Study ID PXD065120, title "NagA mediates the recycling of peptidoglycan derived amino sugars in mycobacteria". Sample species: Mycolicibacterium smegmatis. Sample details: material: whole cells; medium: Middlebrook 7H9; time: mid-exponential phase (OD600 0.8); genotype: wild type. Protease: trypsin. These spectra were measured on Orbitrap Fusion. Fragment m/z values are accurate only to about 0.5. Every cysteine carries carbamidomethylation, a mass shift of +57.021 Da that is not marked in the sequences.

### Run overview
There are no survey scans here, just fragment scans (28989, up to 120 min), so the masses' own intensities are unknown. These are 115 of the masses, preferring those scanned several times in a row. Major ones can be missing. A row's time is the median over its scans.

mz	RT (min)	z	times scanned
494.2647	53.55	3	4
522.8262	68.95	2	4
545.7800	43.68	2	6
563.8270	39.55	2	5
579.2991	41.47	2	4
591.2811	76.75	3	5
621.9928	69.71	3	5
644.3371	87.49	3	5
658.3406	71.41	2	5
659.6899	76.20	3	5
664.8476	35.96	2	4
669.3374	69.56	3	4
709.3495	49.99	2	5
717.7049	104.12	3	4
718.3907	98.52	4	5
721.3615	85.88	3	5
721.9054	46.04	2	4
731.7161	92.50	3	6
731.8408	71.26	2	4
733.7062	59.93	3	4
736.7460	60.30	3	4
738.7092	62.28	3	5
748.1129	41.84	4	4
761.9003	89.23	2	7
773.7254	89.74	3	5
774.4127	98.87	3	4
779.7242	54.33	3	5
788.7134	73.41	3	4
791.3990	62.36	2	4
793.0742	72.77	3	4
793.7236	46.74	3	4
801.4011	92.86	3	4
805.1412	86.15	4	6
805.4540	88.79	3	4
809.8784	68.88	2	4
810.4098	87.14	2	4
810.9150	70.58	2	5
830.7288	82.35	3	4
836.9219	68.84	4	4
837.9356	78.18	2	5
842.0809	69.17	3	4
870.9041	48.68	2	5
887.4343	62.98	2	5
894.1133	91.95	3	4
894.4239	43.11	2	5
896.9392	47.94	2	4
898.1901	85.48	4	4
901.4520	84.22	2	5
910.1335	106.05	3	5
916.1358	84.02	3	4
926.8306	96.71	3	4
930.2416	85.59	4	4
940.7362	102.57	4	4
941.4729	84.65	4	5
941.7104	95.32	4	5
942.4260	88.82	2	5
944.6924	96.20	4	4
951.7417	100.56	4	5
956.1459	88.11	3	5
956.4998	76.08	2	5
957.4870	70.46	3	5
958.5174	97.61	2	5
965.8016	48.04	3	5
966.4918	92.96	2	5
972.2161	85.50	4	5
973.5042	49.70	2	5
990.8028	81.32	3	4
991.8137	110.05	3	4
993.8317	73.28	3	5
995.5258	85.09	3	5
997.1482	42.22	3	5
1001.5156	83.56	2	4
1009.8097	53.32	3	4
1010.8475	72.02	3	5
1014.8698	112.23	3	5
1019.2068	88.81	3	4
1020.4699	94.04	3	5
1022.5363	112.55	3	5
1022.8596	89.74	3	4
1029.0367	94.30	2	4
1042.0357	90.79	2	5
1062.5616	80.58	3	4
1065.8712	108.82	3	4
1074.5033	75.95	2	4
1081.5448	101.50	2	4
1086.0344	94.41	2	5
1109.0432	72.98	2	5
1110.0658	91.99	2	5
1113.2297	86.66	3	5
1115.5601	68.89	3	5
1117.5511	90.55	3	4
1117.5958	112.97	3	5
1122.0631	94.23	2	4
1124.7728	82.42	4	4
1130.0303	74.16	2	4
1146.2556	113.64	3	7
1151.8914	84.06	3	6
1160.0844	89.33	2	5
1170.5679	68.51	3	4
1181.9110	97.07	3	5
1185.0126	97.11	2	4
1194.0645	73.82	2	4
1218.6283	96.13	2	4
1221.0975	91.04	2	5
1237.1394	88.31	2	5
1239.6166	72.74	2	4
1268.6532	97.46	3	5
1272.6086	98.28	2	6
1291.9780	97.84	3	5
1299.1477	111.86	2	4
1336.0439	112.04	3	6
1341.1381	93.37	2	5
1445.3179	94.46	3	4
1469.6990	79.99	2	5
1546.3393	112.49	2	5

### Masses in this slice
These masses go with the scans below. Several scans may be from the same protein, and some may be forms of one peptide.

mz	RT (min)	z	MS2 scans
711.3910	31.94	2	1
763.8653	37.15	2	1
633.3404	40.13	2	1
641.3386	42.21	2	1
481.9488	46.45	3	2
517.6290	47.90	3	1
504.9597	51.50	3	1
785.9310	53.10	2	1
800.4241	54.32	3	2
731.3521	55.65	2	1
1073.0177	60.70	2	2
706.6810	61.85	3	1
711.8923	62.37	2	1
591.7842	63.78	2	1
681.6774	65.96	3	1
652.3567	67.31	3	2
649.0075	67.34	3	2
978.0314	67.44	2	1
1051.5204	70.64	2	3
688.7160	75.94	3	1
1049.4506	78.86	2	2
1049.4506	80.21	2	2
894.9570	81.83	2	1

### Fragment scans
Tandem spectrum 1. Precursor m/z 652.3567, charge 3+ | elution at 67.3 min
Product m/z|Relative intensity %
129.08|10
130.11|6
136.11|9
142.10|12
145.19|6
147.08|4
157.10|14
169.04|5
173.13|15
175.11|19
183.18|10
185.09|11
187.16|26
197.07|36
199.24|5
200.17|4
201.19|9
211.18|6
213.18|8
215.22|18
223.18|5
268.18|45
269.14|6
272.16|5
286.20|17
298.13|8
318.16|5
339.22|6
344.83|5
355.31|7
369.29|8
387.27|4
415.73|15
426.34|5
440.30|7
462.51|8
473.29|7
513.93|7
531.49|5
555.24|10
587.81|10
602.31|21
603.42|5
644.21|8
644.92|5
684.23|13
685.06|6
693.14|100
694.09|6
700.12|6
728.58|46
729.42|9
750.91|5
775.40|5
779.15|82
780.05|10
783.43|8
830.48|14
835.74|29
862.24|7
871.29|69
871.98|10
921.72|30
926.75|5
Candidates:
- ITALTAPLSAADIDEAARR (confidence 0.99)
From: L-threonine dehydratase (ilvA, I7FDH8)
Annotated peaks: 157.10 = y1-H2O, 175.11 = y1, 187.16 = a2, 197.07 = b2-H2O, 215.22 = b2, 268.18 = b3-H2O, 286.20 = b3, 415.73 = y7^2+, 462.51 = y13^3+, 473.29 = y4, 587.81 = y11^2+, 602.31 = y5, 603.42 = y5 13C, 644.21 = y12^2+, 693.14 = y13^2+, 728.58 = y14^2+, 779.15 = y15^2+, 830.48 = y7, 835.74 = y16^2+, 871.29 = y17^2+, 921.72 = y18^2+

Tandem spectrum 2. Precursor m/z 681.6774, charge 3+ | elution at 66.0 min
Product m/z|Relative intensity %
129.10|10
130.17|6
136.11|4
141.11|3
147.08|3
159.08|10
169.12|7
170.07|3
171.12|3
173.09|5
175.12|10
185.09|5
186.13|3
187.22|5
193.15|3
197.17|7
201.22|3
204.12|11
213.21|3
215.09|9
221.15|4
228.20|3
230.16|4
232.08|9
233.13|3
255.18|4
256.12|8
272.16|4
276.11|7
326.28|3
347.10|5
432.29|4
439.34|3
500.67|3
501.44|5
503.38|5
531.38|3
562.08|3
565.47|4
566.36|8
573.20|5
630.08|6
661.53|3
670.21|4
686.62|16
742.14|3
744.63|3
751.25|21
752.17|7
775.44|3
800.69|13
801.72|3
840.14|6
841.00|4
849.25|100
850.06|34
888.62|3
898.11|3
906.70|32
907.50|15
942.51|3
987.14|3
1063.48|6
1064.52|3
Candidates:
- ACDPVELEELRVEQVTR (confidence 0.99)
From: Acyl-acyl-carrier protein desaturase DesA1 (des, I7FL78)
Annotated peaks: 175.12 = y1, 204.12 = a2, 215.09 = b2-NH3, 232.08 = b2, 276.11 = y2, 347.10 = b3, 503.38 = y4, 565.47 = y9^2+, 630.08 = y10^2+, 686.62 = y11^2+, 751.25 = y12^2+, 800.69 = y13^2+, 849.25 = y14^2+, 906.70 = y15^2+

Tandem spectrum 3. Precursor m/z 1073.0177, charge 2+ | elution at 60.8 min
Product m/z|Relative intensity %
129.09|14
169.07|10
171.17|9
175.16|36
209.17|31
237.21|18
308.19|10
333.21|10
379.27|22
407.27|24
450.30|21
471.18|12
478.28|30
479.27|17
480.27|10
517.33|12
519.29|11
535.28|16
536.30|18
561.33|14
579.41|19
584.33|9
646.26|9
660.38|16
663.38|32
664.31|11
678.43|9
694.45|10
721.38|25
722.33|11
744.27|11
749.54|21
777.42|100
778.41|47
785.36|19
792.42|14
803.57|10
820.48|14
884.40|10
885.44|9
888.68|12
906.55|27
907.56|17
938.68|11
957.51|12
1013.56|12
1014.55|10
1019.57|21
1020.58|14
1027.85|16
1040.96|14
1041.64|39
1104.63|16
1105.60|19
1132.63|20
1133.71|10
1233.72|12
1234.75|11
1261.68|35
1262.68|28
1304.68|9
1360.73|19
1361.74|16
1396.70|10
Candidates:
- M[Oxidation]GQSDIHVELLEPGSPTYR (confidence 0.99)
From: L-threonine dehydratase (ilvA, I7FDH8)
Annotated peaks: 175.16 = y1, 333.21 = b3, 519.29 = y4-NH3, 535.28 = b5, 536.30 = y4, 663.38 = y6-NH3, 664.31 = y6-NH3 13C, 749.54 = y13^2+, 777.42 = y7, 778.41 = y7 13C, 785.36 = b7, 884.40 = b8, 906.55 = y8, 907.56 = y8 13C, 1013.56 = b9, 1019.57 = y9, 1020.58 = y9 13C, 1132.63 = y10, 1133.71 = y10 13C, 1261.68 = y11, 1262.68 = y11 13C, 1360.73 = y12, 1361.74 = y12 13C

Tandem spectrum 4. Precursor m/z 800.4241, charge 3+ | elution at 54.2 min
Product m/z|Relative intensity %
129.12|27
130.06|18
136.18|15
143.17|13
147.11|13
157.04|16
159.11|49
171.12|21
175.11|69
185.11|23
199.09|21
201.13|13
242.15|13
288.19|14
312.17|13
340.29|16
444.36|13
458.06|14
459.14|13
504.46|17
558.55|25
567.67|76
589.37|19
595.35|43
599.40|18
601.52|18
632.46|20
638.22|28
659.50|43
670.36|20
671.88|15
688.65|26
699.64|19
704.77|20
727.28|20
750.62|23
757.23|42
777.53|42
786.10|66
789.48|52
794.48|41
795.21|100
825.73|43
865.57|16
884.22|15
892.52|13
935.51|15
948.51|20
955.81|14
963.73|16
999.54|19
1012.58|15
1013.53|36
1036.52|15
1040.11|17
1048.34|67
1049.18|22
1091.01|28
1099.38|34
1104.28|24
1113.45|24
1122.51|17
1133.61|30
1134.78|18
Candidates:
- WTAEENRHGIALRDYLVVTR (confidence 0.99)
From: Acyl-acyl-carrier protein desaturase DesA1 (des, I7FL78)
Annotated peaks: 136.18 = immonium Y, 157.04 = y1-H2O, 159.11 = immonium W, 175.11 = y1, 288.19 = b2, 444.36 = b7^2+, 595.35 = y15^3+, 638.22 = y16^3+, 688.65 = y12^2+, 750.62 = y6, 757.23 = y13^2+, 794.48 = parent-H2O^3+, 825.73 = b14^2+, 865.57 = y7, 963.73 = b16^2+, 1104.28 = b19-H2O^2+, 1113.45 = b19^2+

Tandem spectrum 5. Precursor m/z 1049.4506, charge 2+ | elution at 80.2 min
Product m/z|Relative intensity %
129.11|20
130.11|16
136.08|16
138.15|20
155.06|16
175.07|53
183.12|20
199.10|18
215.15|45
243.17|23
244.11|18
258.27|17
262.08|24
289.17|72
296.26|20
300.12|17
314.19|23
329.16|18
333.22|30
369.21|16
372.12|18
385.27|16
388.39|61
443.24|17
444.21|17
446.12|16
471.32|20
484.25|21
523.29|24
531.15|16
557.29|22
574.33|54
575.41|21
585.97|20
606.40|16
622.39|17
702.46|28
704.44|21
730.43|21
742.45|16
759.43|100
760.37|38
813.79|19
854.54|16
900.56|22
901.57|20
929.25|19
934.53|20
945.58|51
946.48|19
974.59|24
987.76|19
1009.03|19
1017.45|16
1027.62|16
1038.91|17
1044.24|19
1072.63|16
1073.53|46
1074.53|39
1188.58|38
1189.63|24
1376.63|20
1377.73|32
Candidates:
- EIAM[Oxidation]NM[Oxidation]GMDGAWGQWVNR (confidence 0.95)
From: Acyl-acyl-carrier protein desaturase DesA1 (des, I7FL78)
Annotated peaks: 175.07 = y1, 215.15 = a2, 243.17 = b2, 289.17 = y2, 296.26 = b3-H2O, 314.19 = b3, 388.39 = y3, 443.24 = b4-H2O, 557.29 = b5-H2O or y4-NH3, 574.33 = y4, 702.46 = y5, 742.45 = y6-NH3, 759.43 = y6, 760.37 = y6 13C, 945.58 = y7, 946.48 = y7 13C, 1073.53 = y9, 1074.53 = y9 13C, 1188.58 = y10, 1189.63 = y10 13C, 1376.63 = y12

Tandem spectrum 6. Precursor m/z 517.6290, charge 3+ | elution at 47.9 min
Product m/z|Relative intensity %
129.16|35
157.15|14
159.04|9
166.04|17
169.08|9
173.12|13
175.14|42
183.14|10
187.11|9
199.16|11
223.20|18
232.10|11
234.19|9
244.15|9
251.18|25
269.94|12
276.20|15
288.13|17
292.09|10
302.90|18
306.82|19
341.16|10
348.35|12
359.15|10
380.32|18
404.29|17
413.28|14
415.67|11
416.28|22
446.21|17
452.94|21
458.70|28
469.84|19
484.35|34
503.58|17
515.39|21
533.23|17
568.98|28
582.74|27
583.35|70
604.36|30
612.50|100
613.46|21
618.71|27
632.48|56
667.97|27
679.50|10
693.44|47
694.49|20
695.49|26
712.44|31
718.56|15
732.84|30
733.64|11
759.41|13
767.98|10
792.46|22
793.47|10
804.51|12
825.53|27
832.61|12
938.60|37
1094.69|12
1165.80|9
Candidates:
- IHLDDVVM[Oxidation]PVLRK (confidence 0.99)
From: Acyl-acyl-carrier protein desaturase DesA1 (des, I7FL78)
Annotated peaks: 129.16 = y1-H2O, 223.20 = a2, 251.18 = b2, 306.82 = y5^2+, 380.32 = y6^2+, 416.28 = y3, 515.39 = y4, 612.50 = y5, 613.46 = y5 13C, 693.44 = b6, 694.49 = b6 13C, 759.41 = y6, 792.46 = b7, 793.47 = b7 13C

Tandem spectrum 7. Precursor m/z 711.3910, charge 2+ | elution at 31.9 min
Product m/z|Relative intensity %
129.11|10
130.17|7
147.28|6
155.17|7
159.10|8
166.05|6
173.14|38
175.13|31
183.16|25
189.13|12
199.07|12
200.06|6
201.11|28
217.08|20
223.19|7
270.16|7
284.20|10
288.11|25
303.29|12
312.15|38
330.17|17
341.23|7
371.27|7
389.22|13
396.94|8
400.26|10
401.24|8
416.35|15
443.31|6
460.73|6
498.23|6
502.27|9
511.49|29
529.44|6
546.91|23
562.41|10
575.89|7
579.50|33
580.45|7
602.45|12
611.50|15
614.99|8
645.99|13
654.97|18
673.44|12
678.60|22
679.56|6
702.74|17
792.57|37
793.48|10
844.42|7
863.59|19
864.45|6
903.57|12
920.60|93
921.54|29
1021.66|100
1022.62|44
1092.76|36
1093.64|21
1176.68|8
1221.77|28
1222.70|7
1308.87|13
Candidates:
- LSEATGANVYLKR (confidence 0.99)
From: L-threonine dehydratase (ilvA, I7FDH8)
Annotated peaks: 173.14 = a2, 175.13 = y1, 183.16 = b2-H2O, 201.11 = b2, 303.29 = y2, 312.15 = b3-H2O, 330.17 = b3, 396.94 = y6^2+, 401.24 = b4, 416.35 = y3, 460.73 = y8^2+, 502.27 = b5, 511.49 = y9^2+, 546.91 = y10^2+, 562.41 = y4-NH3, 579.50 = y4, 580.45 = y4 13C, 602.45 = y11-H2O^2+ or a7, 611.50 = y11^2+, 645.99 = y12-H2O^2+, 654.97 = y12^2+, 678.60 = y5, 679.56 = y5 13C, 702.74 = parent-H2O^2+, 792.57 = y6, 793.48 = y6 13C, 863.59 = y7, 864.45 = y7 13C, 903.57 = y8-NH3, 920.60 = y8, 921.54 = y8 13C, 1021.66 = y9, 1022.62 = y9 13C, 1092.76 = y10, 1093.64 = y10 13C, 1221.77 = y11, 1222.70 = y11 13C, 1308.87 = y12

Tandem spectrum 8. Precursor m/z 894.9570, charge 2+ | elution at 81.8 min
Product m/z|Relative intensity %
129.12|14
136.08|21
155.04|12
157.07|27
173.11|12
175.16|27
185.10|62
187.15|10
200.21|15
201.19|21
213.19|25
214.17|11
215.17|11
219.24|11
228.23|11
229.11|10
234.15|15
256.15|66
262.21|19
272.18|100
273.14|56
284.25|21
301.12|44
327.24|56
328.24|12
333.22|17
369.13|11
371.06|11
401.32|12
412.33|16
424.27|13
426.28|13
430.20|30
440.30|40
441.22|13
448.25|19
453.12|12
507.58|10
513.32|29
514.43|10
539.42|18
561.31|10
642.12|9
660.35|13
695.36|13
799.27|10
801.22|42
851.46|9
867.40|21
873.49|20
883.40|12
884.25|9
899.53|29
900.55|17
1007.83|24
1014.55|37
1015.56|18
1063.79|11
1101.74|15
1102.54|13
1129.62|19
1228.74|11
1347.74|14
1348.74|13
Candidates:
- HYFLVDFPQEPGALR (confidence 0.99)
From: L-threonine dehydratase (ilvA, I7FDH8)
Annotated peaks: 136.08 = immonium Y, 157.07 = y1-H2O, 175.16 = y1, 301.12 = b2, 430.20 = b3-H2O, 448.25 = b3, 513.32 = y5, 514.43 = y5 13C, 561.31 = b4, 660.35 = b5, 867.40 = y8, 1014.55 = y9, 1015.56 = y9 13C, 1129.62 = y10, 1228.74 = y11

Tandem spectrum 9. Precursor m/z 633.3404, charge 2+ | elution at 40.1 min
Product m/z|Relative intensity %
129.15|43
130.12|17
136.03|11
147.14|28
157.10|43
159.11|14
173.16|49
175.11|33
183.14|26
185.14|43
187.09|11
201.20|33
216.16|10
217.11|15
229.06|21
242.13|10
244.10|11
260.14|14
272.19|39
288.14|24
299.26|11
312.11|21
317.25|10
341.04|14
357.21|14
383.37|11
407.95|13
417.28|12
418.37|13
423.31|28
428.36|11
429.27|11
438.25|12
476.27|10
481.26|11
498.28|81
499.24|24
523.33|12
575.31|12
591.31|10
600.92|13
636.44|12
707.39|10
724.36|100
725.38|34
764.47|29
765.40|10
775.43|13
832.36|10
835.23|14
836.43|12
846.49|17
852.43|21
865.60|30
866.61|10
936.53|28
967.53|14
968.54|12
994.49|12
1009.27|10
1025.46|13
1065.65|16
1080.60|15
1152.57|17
Compared with scan 7, this peptide measures about 156.10 Da lighter. Recurring here: that scan's b2. Moved by the same mass: that scan's y2 to 147.14 (y1 here), y3 to 260.14 (y2 here), y4 to 423.31 (y3 here), y6 to 636.44 (y5 here), y7 to 707.39 (y6 here).
Candidates:
- LSEATGANVYLK (confidence 0.99)
From: L-threonine dehydratase (ilvA, I7FDH8)
Annotated peaks: 129.15 = y1-H2O, 136.03 = immonium Y, 147.14 = y1, 173.16 = a2, 183.14 = b2-H2O, 201.20 = b2, 242.13 = y2-H2O, 260.14 = y2, 312.11 = b3-H2O, 423.31 = y3, 636.44 = y5, 707.39 = y6, 764.47 = y7, 765.40 = y7 13C, 865.60 = y8, 866.61 = y8 13C, 936.53 = y9, 1065.65 = y10, 1152.57 = y11

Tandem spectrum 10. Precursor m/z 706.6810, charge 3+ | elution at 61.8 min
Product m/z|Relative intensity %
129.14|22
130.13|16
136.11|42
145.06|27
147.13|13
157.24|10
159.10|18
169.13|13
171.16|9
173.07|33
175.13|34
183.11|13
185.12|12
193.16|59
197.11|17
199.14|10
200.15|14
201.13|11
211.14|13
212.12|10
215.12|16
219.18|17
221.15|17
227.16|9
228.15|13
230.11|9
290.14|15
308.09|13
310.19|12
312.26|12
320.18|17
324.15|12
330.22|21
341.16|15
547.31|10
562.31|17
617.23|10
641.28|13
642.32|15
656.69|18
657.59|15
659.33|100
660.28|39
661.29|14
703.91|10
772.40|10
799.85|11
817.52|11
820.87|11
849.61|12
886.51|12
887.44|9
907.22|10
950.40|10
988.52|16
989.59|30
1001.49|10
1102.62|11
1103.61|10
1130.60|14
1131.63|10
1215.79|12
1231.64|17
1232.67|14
Candidates:
- TAM[Oxidation]VQNLLTEDNLPSYHR (confidence 0.99)
From: Acyl-acyl-carrier protein desaturase DesA1 (des, I7FL78)
Annotated peaks: 136.11 = immonium Y, 145.06 = a2, 173.07 = b2, 175.13 = y1, 312.26 = y2, 320.18 = b3, 330.22 = y5^2+, 547.31 = b5, 562.31 = y4, 641.28 = y5-H2O, 642.32 = y5-NH3, 659.33 = y5, 660.28 = y5 13C, 772.40 = y6, 886.51 = y7, 988.52 = b9, 1001.49 = y8, 1130.60 = y9, 1131.63 = y9 13C, 1231.64 = y10

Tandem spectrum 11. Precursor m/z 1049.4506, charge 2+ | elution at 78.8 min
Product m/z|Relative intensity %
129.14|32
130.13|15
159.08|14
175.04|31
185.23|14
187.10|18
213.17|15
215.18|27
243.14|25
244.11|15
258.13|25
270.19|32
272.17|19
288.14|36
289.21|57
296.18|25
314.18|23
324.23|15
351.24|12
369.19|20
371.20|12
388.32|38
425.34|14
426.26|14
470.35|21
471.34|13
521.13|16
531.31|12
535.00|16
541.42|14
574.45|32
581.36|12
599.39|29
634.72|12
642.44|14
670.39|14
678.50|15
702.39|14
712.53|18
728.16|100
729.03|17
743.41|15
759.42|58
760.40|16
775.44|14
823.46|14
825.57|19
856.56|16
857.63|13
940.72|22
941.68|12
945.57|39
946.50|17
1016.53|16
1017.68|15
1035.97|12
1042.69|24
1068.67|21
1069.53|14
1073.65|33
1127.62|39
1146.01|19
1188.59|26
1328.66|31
Same precursor as scan 5. A modification may sit on another residue here, which would move the fragments between the two sites. Recurring here: that scan's y2, y3, y4, y5, y6, y7, y9 and y10.
Candidates:
- EIAMNM[Oxidation]GM[Oxidation]DGAWGQWVNR (confidence 0.65)
- EIAM[Oxidation]NM[Oxidation]GMDGAWGQWVNR (confidence 0.20)
- EIAM[Oxidation]NMGM[Oxidation]DGAWGQWVNR (confidence 0.10)
From: Acyl-acyl-carrier protein desaturase DesA1 (des, I7FL78)
Annotated peaks (top candidate): 159.08 = immonium W, 175.04 = y1, 215.18 = a2, 243.14 = b2, 272.17 = y2-NH3, 289.21 = y2, 296.18 = b3-H2O, 314.18 = b3, 371.20 = y3-NH3, 388.32 = y3, 531.31 = a5, 574.45 = y4, 702.39 = y5, 759.42 = y6, 760.40 = y6 13C, 945.57 = y7, 946.50 = y7 13C, 1016.53 = y8, 1073.65 = y9, 1188.59 = y10

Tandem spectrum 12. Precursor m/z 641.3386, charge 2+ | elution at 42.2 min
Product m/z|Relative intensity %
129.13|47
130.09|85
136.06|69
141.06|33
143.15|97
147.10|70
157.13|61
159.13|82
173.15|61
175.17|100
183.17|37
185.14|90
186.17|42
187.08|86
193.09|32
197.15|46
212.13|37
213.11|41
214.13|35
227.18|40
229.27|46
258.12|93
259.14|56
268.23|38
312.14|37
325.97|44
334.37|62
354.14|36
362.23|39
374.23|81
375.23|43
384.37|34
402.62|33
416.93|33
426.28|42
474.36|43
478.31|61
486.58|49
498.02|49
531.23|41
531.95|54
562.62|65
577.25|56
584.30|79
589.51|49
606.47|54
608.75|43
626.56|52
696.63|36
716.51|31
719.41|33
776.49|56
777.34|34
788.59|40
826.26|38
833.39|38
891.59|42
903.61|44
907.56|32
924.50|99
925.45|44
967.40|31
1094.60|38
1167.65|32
Candidates:
- SRFGEVQVGFR (confidence 0.90)
From: Trehalose-6-phosphate synthase (otsA, A0R4M9)
Annotated peaks: 157.13 = y1-H2O, 175.17 = y1, 478.31 = y4, 577.25 = b5, 606.47 = y5, 891.59 = y8, 903.61 = b8

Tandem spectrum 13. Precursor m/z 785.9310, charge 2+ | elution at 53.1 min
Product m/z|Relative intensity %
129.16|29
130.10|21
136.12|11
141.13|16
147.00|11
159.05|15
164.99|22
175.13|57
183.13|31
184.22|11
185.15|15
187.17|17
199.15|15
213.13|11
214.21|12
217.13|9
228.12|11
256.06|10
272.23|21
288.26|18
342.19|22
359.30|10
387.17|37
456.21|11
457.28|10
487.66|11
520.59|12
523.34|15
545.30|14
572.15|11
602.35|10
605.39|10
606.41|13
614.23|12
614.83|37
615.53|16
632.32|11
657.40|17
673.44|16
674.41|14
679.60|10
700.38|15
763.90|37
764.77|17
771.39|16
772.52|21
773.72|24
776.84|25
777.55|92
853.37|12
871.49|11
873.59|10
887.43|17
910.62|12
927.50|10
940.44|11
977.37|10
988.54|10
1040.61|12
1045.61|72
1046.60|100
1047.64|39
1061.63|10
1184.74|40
Candidates:
- RDDTVLVQLATPSR (confidence 0.99)
From: Trehalose-6-phosphate synthase (otsA, A0R4M9)
Annotated peaks: 129.16 = a1, 175.13 = y1, 272.23 = b2, 342.19 = y3-NH3, 359.30 = y3, 387.17 = b3, 700.38 = b6, 772.52 = y7, 776.84 = parent-H2O^2+, 871.49 = y8, 927.50 = b8, 1040.61 = b9, 1184.74 = y11

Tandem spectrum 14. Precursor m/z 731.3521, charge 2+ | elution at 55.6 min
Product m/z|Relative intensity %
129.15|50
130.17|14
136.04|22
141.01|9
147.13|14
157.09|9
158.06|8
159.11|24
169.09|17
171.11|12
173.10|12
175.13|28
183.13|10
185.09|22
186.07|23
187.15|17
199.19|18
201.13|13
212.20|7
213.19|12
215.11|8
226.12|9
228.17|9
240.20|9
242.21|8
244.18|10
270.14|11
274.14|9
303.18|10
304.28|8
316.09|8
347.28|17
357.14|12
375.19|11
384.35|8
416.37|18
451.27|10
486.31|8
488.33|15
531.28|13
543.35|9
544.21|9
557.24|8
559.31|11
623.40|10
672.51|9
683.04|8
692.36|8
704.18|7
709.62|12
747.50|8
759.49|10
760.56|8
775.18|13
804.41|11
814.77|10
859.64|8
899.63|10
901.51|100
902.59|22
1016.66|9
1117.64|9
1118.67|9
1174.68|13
Candidates:
- SSISWPGSEDAVAR (confidence 0.99)
From: DinB-like domain-containing protein (MSMEG_3910, A0QZ61)
Annotated peaks: 147.13 = a2, 157.09 = b2-H2O, 159.11 = immonium W, 175.13 = b2 or y1, 228.17 = y2-H2O, 270.14 = b3-H2O, 347.28 = a4, 357.14 = b4-H2O, 375.19 = b4, 416.37 = y4, 451.27 = y9^2+, 531.28 = y5, 543.35 = b5-H2O, 747.50 = y7, 804.41 = y8, 901.51 = y9, 902.59 = y9 13C, 1117.64 = b11, 1174.68 = y11

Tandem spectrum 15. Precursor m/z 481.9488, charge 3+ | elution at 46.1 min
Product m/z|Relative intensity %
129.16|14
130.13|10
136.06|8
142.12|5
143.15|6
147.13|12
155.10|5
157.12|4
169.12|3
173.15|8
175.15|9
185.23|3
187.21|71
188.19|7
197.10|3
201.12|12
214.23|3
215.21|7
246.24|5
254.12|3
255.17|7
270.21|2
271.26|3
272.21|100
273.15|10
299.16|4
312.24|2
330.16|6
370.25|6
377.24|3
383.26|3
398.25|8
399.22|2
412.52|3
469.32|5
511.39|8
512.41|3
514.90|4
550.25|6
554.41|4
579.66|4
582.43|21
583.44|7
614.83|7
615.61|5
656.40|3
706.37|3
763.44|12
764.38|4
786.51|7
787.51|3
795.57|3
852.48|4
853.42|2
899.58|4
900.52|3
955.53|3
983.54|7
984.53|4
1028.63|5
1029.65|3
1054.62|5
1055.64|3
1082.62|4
Candidates:
- KAVVIAVGGVYDPR (confidence 0.99)
From: Acyl-acyl-carrier protein desaturase DesA1 (des, I7FL78)
Annotated peaks: 136.06 = immonium Y, 157.12 = y1-H2O, 175.15 = y1, 255.17 = y2-NH3, 271.26 = a3, 272.21 = y2, 299.16 = b3, 398.25 = b4 or b9^2+, 511.39 = b5, 512.41 = b5 13C, 550.25 = y4, 582.43 = b6, 583.44 = b6 13C, 706.37 = y6, 763.44 = y7, 764.38 = y7 13C, 795.57 = b9

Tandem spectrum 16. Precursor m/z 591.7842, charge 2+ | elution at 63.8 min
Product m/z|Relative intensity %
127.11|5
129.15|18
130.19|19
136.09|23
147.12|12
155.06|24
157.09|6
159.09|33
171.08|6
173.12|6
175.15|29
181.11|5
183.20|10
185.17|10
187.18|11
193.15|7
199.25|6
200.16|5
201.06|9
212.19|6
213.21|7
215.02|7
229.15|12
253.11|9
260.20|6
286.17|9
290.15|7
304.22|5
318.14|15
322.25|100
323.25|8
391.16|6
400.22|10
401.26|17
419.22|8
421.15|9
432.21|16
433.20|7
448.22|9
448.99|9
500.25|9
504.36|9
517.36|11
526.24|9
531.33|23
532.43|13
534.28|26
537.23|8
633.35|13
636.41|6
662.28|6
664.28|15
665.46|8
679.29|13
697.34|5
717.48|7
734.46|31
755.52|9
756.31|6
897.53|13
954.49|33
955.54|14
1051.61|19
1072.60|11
Candidates:
- MPGYTVPDFR (confidence 0.99)
From: Acyl-acyl-carrier protein desaturase DesA1 (des, I7FL78)
Annotated peaks: 136.09 = immonium Y, 157.09 = y1-H2O, 175.15 = y1, 201.06 = a2, 229.15 = b2, 286.17 = b3, 304.22 = y2-H2O, 322.25 = y2, 419.22 = y3-H2O, 421.15 = a4, 517.36 = y4-NH3 or y9-H2O^2+, 526.24 = y9^2+, 534.28 = y4, 633.35 = y5, 717.48 = y6-NH3, 734.46 = y6, 897.53 = y7, 954.49 = y8, 955.54 = y8 13C, 1051.61 = y9

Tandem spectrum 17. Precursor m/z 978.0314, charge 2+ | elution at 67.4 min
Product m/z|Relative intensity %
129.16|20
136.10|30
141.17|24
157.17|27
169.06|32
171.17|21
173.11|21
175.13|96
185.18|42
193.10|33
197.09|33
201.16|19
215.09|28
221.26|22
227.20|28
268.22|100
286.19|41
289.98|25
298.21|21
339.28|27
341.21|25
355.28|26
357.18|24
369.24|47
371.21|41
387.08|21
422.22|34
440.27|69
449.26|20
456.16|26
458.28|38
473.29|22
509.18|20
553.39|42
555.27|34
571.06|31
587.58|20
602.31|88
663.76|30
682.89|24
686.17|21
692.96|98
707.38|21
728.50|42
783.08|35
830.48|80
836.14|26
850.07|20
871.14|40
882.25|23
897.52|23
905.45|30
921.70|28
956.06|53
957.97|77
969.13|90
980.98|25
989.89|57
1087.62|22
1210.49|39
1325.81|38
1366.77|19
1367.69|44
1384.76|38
Same neutral mass as scan 1, at another charge and at about the same time. The peaks in common include scan 1's b3, y1, y4, y5, y7, y13^2+, y14^2+ and y17^2+.
Candidates:
- ITALTAPLSAADIDEAARR (confidence 0.99)
From: L-threonine dehydratase (ilvA, I7FDH8)
Annotated peaks: 157.17 = y1-H2O, 175.13 = y1, 197.09 = b2-H2O, 215.09 = b2, 268.22 = b3-H2O, 286.19 = b3, 473.29 = y4, 553.39 = b6-H2O, 602.31 = y5, 692.96 = y13^2+, 728.50 = y14^2+, 830.48 = y7, 871.14 = y17^2+, 921.70 = y18^2+ or b10-H2O, 969.13 = parent-H2O^2+, 1087.62 = y10, 1366.77 = y13-H2O, 1384.76 = y13

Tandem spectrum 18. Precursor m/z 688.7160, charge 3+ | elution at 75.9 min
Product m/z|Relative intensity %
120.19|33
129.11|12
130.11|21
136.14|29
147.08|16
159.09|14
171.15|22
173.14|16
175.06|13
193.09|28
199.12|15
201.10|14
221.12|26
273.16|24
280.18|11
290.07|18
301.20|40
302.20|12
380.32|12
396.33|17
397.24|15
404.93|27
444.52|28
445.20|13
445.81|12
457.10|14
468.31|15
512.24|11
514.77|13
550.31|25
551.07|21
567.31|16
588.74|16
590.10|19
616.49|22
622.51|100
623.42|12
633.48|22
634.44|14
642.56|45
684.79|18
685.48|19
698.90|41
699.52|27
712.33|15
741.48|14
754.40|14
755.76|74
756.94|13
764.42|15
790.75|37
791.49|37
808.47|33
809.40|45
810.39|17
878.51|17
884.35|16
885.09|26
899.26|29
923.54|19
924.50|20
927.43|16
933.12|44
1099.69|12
Candidates:
- VVGVPVGTIDSIEPRPSDVK (confidence 0.90)
From: Virulence factor mce family protein (MSMEG_5897, A0R4N5)
Annotated peaks: 130.11 = y1-NH3, 147.08 = y1, 171.15 = a2, 199.12 = b2, 273.16 = y5^2+, 809.40 = b16^2+, 927.43 = y8

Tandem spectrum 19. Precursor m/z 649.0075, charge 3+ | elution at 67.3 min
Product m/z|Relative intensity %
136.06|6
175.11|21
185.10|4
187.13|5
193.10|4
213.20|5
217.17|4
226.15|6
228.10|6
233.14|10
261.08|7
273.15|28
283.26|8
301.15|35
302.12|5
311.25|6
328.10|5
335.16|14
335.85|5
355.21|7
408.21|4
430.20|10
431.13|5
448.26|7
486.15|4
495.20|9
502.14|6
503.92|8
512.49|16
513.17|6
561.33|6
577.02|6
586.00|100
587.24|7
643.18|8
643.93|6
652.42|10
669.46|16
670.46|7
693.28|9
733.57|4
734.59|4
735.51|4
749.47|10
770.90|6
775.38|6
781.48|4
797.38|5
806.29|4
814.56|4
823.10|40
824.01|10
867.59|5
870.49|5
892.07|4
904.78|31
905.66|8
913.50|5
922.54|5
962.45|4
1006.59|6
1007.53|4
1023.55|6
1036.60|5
Compared with scan 8, the neutral mass is about 156.10 Da heavier. Recurring here: that scan's b2, b3, b4 and y1. Moved by the same mass: that scan's y5 to 669.46 (y6 here), y8 to 1023.55 (y9 here).
Candidates:
- HYFLVDFPQEPGALRR (confidence 0.99)
From: L-threonine dehydratase (ilvA, I7FDH8)
Annotated peaks: 136.06 = immonium Y, 175.11 = y1, 273.15 = a2, 301.15 = b2, 335.16 = y6^2+, 430.20 = b3-H2O, 448.26 = b3, 512.49 = y9^2+, 561.33 = b4, 586.00 = y10^2+, 652.42 = y6-NH3, 669.46 = y6, 670.46 = y6 13C, 693.28 = y12^2+, 749.47 = y13^2+, 775.38 = b6, 781.48 = y7-NH3, 823.10 = y14^2+, 904.78 = y15^2+, 922.54 = b7, 1023.55 = y9

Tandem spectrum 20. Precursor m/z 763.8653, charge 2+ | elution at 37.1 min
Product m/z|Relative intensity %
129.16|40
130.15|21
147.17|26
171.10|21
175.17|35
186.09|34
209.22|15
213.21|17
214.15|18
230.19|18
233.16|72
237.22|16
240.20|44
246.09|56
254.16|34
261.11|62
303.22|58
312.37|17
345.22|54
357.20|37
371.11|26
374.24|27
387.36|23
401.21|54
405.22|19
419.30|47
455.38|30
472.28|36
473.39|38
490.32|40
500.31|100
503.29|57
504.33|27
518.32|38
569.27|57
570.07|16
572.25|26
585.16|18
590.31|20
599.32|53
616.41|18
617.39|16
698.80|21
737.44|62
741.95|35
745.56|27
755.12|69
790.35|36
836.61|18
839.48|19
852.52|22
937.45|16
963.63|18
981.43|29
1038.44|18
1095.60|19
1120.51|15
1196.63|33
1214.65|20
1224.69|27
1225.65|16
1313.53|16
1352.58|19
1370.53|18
Candidates:
- IFEREDFTGEGAR (confidence 0.99)
From: Acyl-acyl-carrier protein desaturase DesA1 (des, I7FL78)
Annotated peaks: 175.17 = y1, 233.16 = a2, 246.09 = y2, 261.11 = b2, 303.22 = y3, 518.32 = a4, 569.27 = y10^2+, 572.25 = y6-H2O, 590.31 = y6, 737.44 = y7, 755.12 = parent-H2O^2+, 790.35 = b6, 852.52 = y8, 937.45 = b7, 981.43 = y9, 1038.44 = b8, 1095.60 = b9, 1120.51 = y10-NH3, 1224.69 = b10, 1225.65 = b10 13C, 1352.58 = b12

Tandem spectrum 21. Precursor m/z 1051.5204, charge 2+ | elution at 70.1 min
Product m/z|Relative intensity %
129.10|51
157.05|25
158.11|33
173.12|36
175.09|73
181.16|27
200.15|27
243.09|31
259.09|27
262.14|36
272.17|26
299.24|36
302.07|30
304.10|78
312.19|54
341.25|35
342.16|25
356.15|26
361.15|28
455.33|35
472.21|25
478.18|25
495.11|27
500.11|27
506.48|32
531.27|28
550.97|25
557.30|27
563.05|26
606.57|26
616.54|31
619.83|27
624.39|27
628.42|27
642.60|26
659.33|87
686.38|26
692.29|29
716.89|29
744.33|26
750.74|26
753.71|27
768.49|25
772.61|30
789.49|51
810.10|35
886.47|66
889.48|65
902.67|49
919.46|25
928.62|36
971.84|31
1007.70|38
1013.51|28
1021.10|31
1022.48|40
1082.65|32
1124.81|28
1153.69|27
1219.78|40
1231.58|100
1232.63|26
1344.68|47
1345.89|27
Against scan 10, this peptide measures about 15.99 Da lighter. Shared peaks include that scan's b2, y1, y2, y5, y6, y7 and y10. Moved by the same mass: scan 10's b3 to 304.10, b5 to 531.27.
Candidates:
- TAMVQNLLTEDNLPSYHR (confidence 0.99)
From: Acyl-acyl-carrier protein desaturase DesA1 (des, I7FL78)
Annotated peaks: 157.05 = y1-H2O, 158.11 = y1-NH3, 173.12 = b2, 175.09 = y1, 304.10 = b3, 312.19 = y2, 531.27 = b5, 616.54 = y10^2+, 628.42 = b6-NH3, 659.33 = y5, 772.61 = y6, 886.47 = y7, 1231.58 = y10, 1232.63 = y10 13C, 1344.68 = y11

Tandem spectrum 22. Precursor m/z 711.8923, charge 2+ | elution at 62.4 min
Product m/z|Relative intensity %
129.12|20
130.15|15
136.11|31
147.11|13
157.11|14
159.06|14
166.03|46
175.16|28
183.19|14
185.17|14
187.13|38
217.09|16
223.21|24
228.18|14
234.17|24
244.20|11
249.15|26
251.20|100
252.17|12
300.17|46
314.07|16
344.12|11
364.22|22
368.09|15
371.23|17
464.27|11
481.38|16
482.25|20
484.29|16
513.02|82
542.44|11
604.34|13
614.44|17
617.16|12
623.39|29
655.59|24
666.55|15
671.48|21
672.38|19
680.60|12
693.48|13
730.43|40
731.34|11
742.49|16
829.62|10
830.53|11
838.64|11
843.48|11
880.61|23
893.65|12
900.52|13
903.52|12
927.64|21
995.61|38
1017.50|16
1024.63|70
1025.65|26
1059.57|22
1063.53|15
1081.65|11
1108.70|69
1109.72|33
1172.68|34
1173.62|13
Compared with scan 6, this peptide measures about 128.10 Da lighter. The peaks in common include scan 6's b2 and b6. Shifted by that mass: scan 6's y5 to 484.29 (y4 here).
Candidates:
- IHLDDVVM[Oxidation]PVLR (confidence 0.99)
From: Acyl-acyl-carrier protein desaturase DesA1 (des, I7FL78)
Annotated peaks: 157.11 = y1-H2O, 175.16 = y1, 223.21 = a2, 251.20 = b2, 364.22 = b3, 484.29 = y4, 655.59 = y11^2+, 693.48 = b6, 730.43 = y6, 731.34 = y6 13C, 829.62 = y7, 1059.57 = y9, 1172.68 = y10, 1173.62 = y10 13C

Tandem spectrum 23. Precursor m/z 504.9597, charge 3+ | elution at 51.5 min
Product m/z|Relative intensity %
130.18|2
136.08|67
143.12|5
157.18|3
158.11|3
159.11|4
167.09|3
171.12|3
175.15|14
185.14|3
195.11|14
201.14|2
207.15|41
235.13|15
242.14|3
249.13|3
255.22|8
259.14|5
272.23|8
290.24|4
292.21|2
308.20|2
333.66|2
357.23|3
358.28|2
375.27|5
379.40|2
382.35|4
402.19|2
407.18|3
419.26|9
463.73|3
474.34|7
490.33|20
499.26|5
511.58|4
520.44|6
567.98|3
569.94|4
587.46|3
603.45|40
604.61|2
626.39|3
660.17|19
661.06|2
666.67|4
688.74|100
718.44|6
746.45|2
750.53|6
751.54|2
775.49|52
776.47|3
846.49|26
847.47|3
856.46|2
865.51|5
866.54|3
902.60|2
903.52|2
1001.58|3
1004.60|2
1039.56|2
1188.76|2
Relative to scan 4, the neutral mass is about 886.39 Da lighter. Recurring here: scan 4's y1, y6, y7 and y12^2+. Shifted by that mass, divided by the ion's charge: scan 4's b14^2+ to 382.35 (b7^2+ here), b16^2+ to 520.44 (b9^2+ here).
Candidates:
- HGIALRDYLVVTR (confidence 0.99)
From: Acyl-acyl-carrier protein desaturase DesA1 (des, I7FL78)
Annotated peaks: 136.08 = immonium Y, 157.18 = y1-H2O, 158.11 = y1-NH3, 167.09 = a2, 175.15 = y1, 195.11 = b2, 255.22 = b7^3+, 259.14 = y2-NH3, 290.24 = b3-H2O, 308.20 = b3, 357.23 = y3-H2O, 375.27 = y3, 382.35 = b7^2+, 463.73 = b8^2+, 520.44 = b9^2+, 567.98 = y9^2+, 569.94 = b10^2+, 587.46 = y5, 603.45 = y10^2+, 660.17 = y11^2+, 688.74 = y12^2+, 750.53 = y6, 751.54 = y6 13C, 865.51 = y7, 866.54 = y7 13C, 1004.60 = y8-NH3, 1039.56 = b9

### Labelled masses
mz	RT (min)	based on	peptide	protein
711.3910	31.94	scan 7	LSEATGANVYLKR	ilvA
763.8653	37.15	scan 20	IFEREDFTGEGAR	des
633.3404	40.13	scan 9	LSEATGANVYLK	ilvA
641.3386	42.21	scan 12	SRFGEVQVGFR	otsA
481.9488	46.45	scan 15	KAVVIAVGGVYDPR	des
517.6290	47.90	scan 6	IHLDDVVM[Oxidation]PVLRK	des
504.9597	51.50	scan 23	HGIALRDYLVVTR	des
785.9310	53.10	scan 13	RDDTVLVQLATPSR	otsA
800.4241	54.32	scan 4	WTAEENRHGIALRDYLVVTR	des
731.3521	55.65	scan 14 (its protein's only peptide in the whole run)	SSISWPGSEDAVAR	DinB-like domain-containing protein (A0QZ61) (rests on one peptide)
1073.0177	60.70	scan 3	M[Oxidation]GQSDIHVELLEPGSPTYR	ilvA
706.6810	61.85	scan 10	TAM[Oxidation]VQNLLTEDNLPSYHR	des
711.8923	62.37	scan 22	IHLDDVVM[Oxidation]PVLR	des
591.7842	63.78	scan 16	MPGYTVPDFR	des
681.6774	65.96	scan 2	ACDPVELEELRVEQVTR	des
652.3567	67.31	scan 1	ITALTAPLSAADIDEAARR	ilvA
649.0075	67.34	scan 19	HYFLVDFPQEPGALRR	ilvA
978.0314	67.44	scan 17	ITALTAPLSAADIDEAARR	ilvA
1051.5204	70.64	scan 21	TAMVQNLLTEDNLPSYHR	des
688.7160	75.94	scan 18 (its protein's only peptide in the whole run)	VVGVPVGTIDSIEPRPSDVK	Virulence factor mce family protein (A0R4N5) (rests on one peptide)
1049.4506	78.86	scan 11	EIAMNM[Oxidation]GM[Oxidation]DGAWGQWVNR (site uncertain)	des
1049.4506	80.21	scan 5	EIAM[Oxidation]NM[Oxidation]GMDGAWGQWVNR	des
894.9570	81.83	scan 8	HYFLVDFPQEPGALR	ilvA

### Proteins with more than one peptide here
- Scans 1, 3, 7, 8, 9, 17 and 19: 6 peptides of L-threonine dehydratase (ilvA, I7FDH8). These scans cover residues 11-29, 45-57, 347-362 and 409-427 of its 430 residues.
- Scans 2, 4, 5, 6, 10, 11, 15, 16, 20, 21, 22 and 23: 10 peptides of Acyl-acyl-carrier protein desaturase DesA1 (des, I7FL78). These scans cover residues 68-140, 233-242, 244-270 and 273-285 of its 334 residues.
- Scans 12 and 13: 2 peptides of Trehalose-6-phosphate synthase (otsA, A0R4M9). These scans cover residues 232-242 and 315-328 of its 503 residues.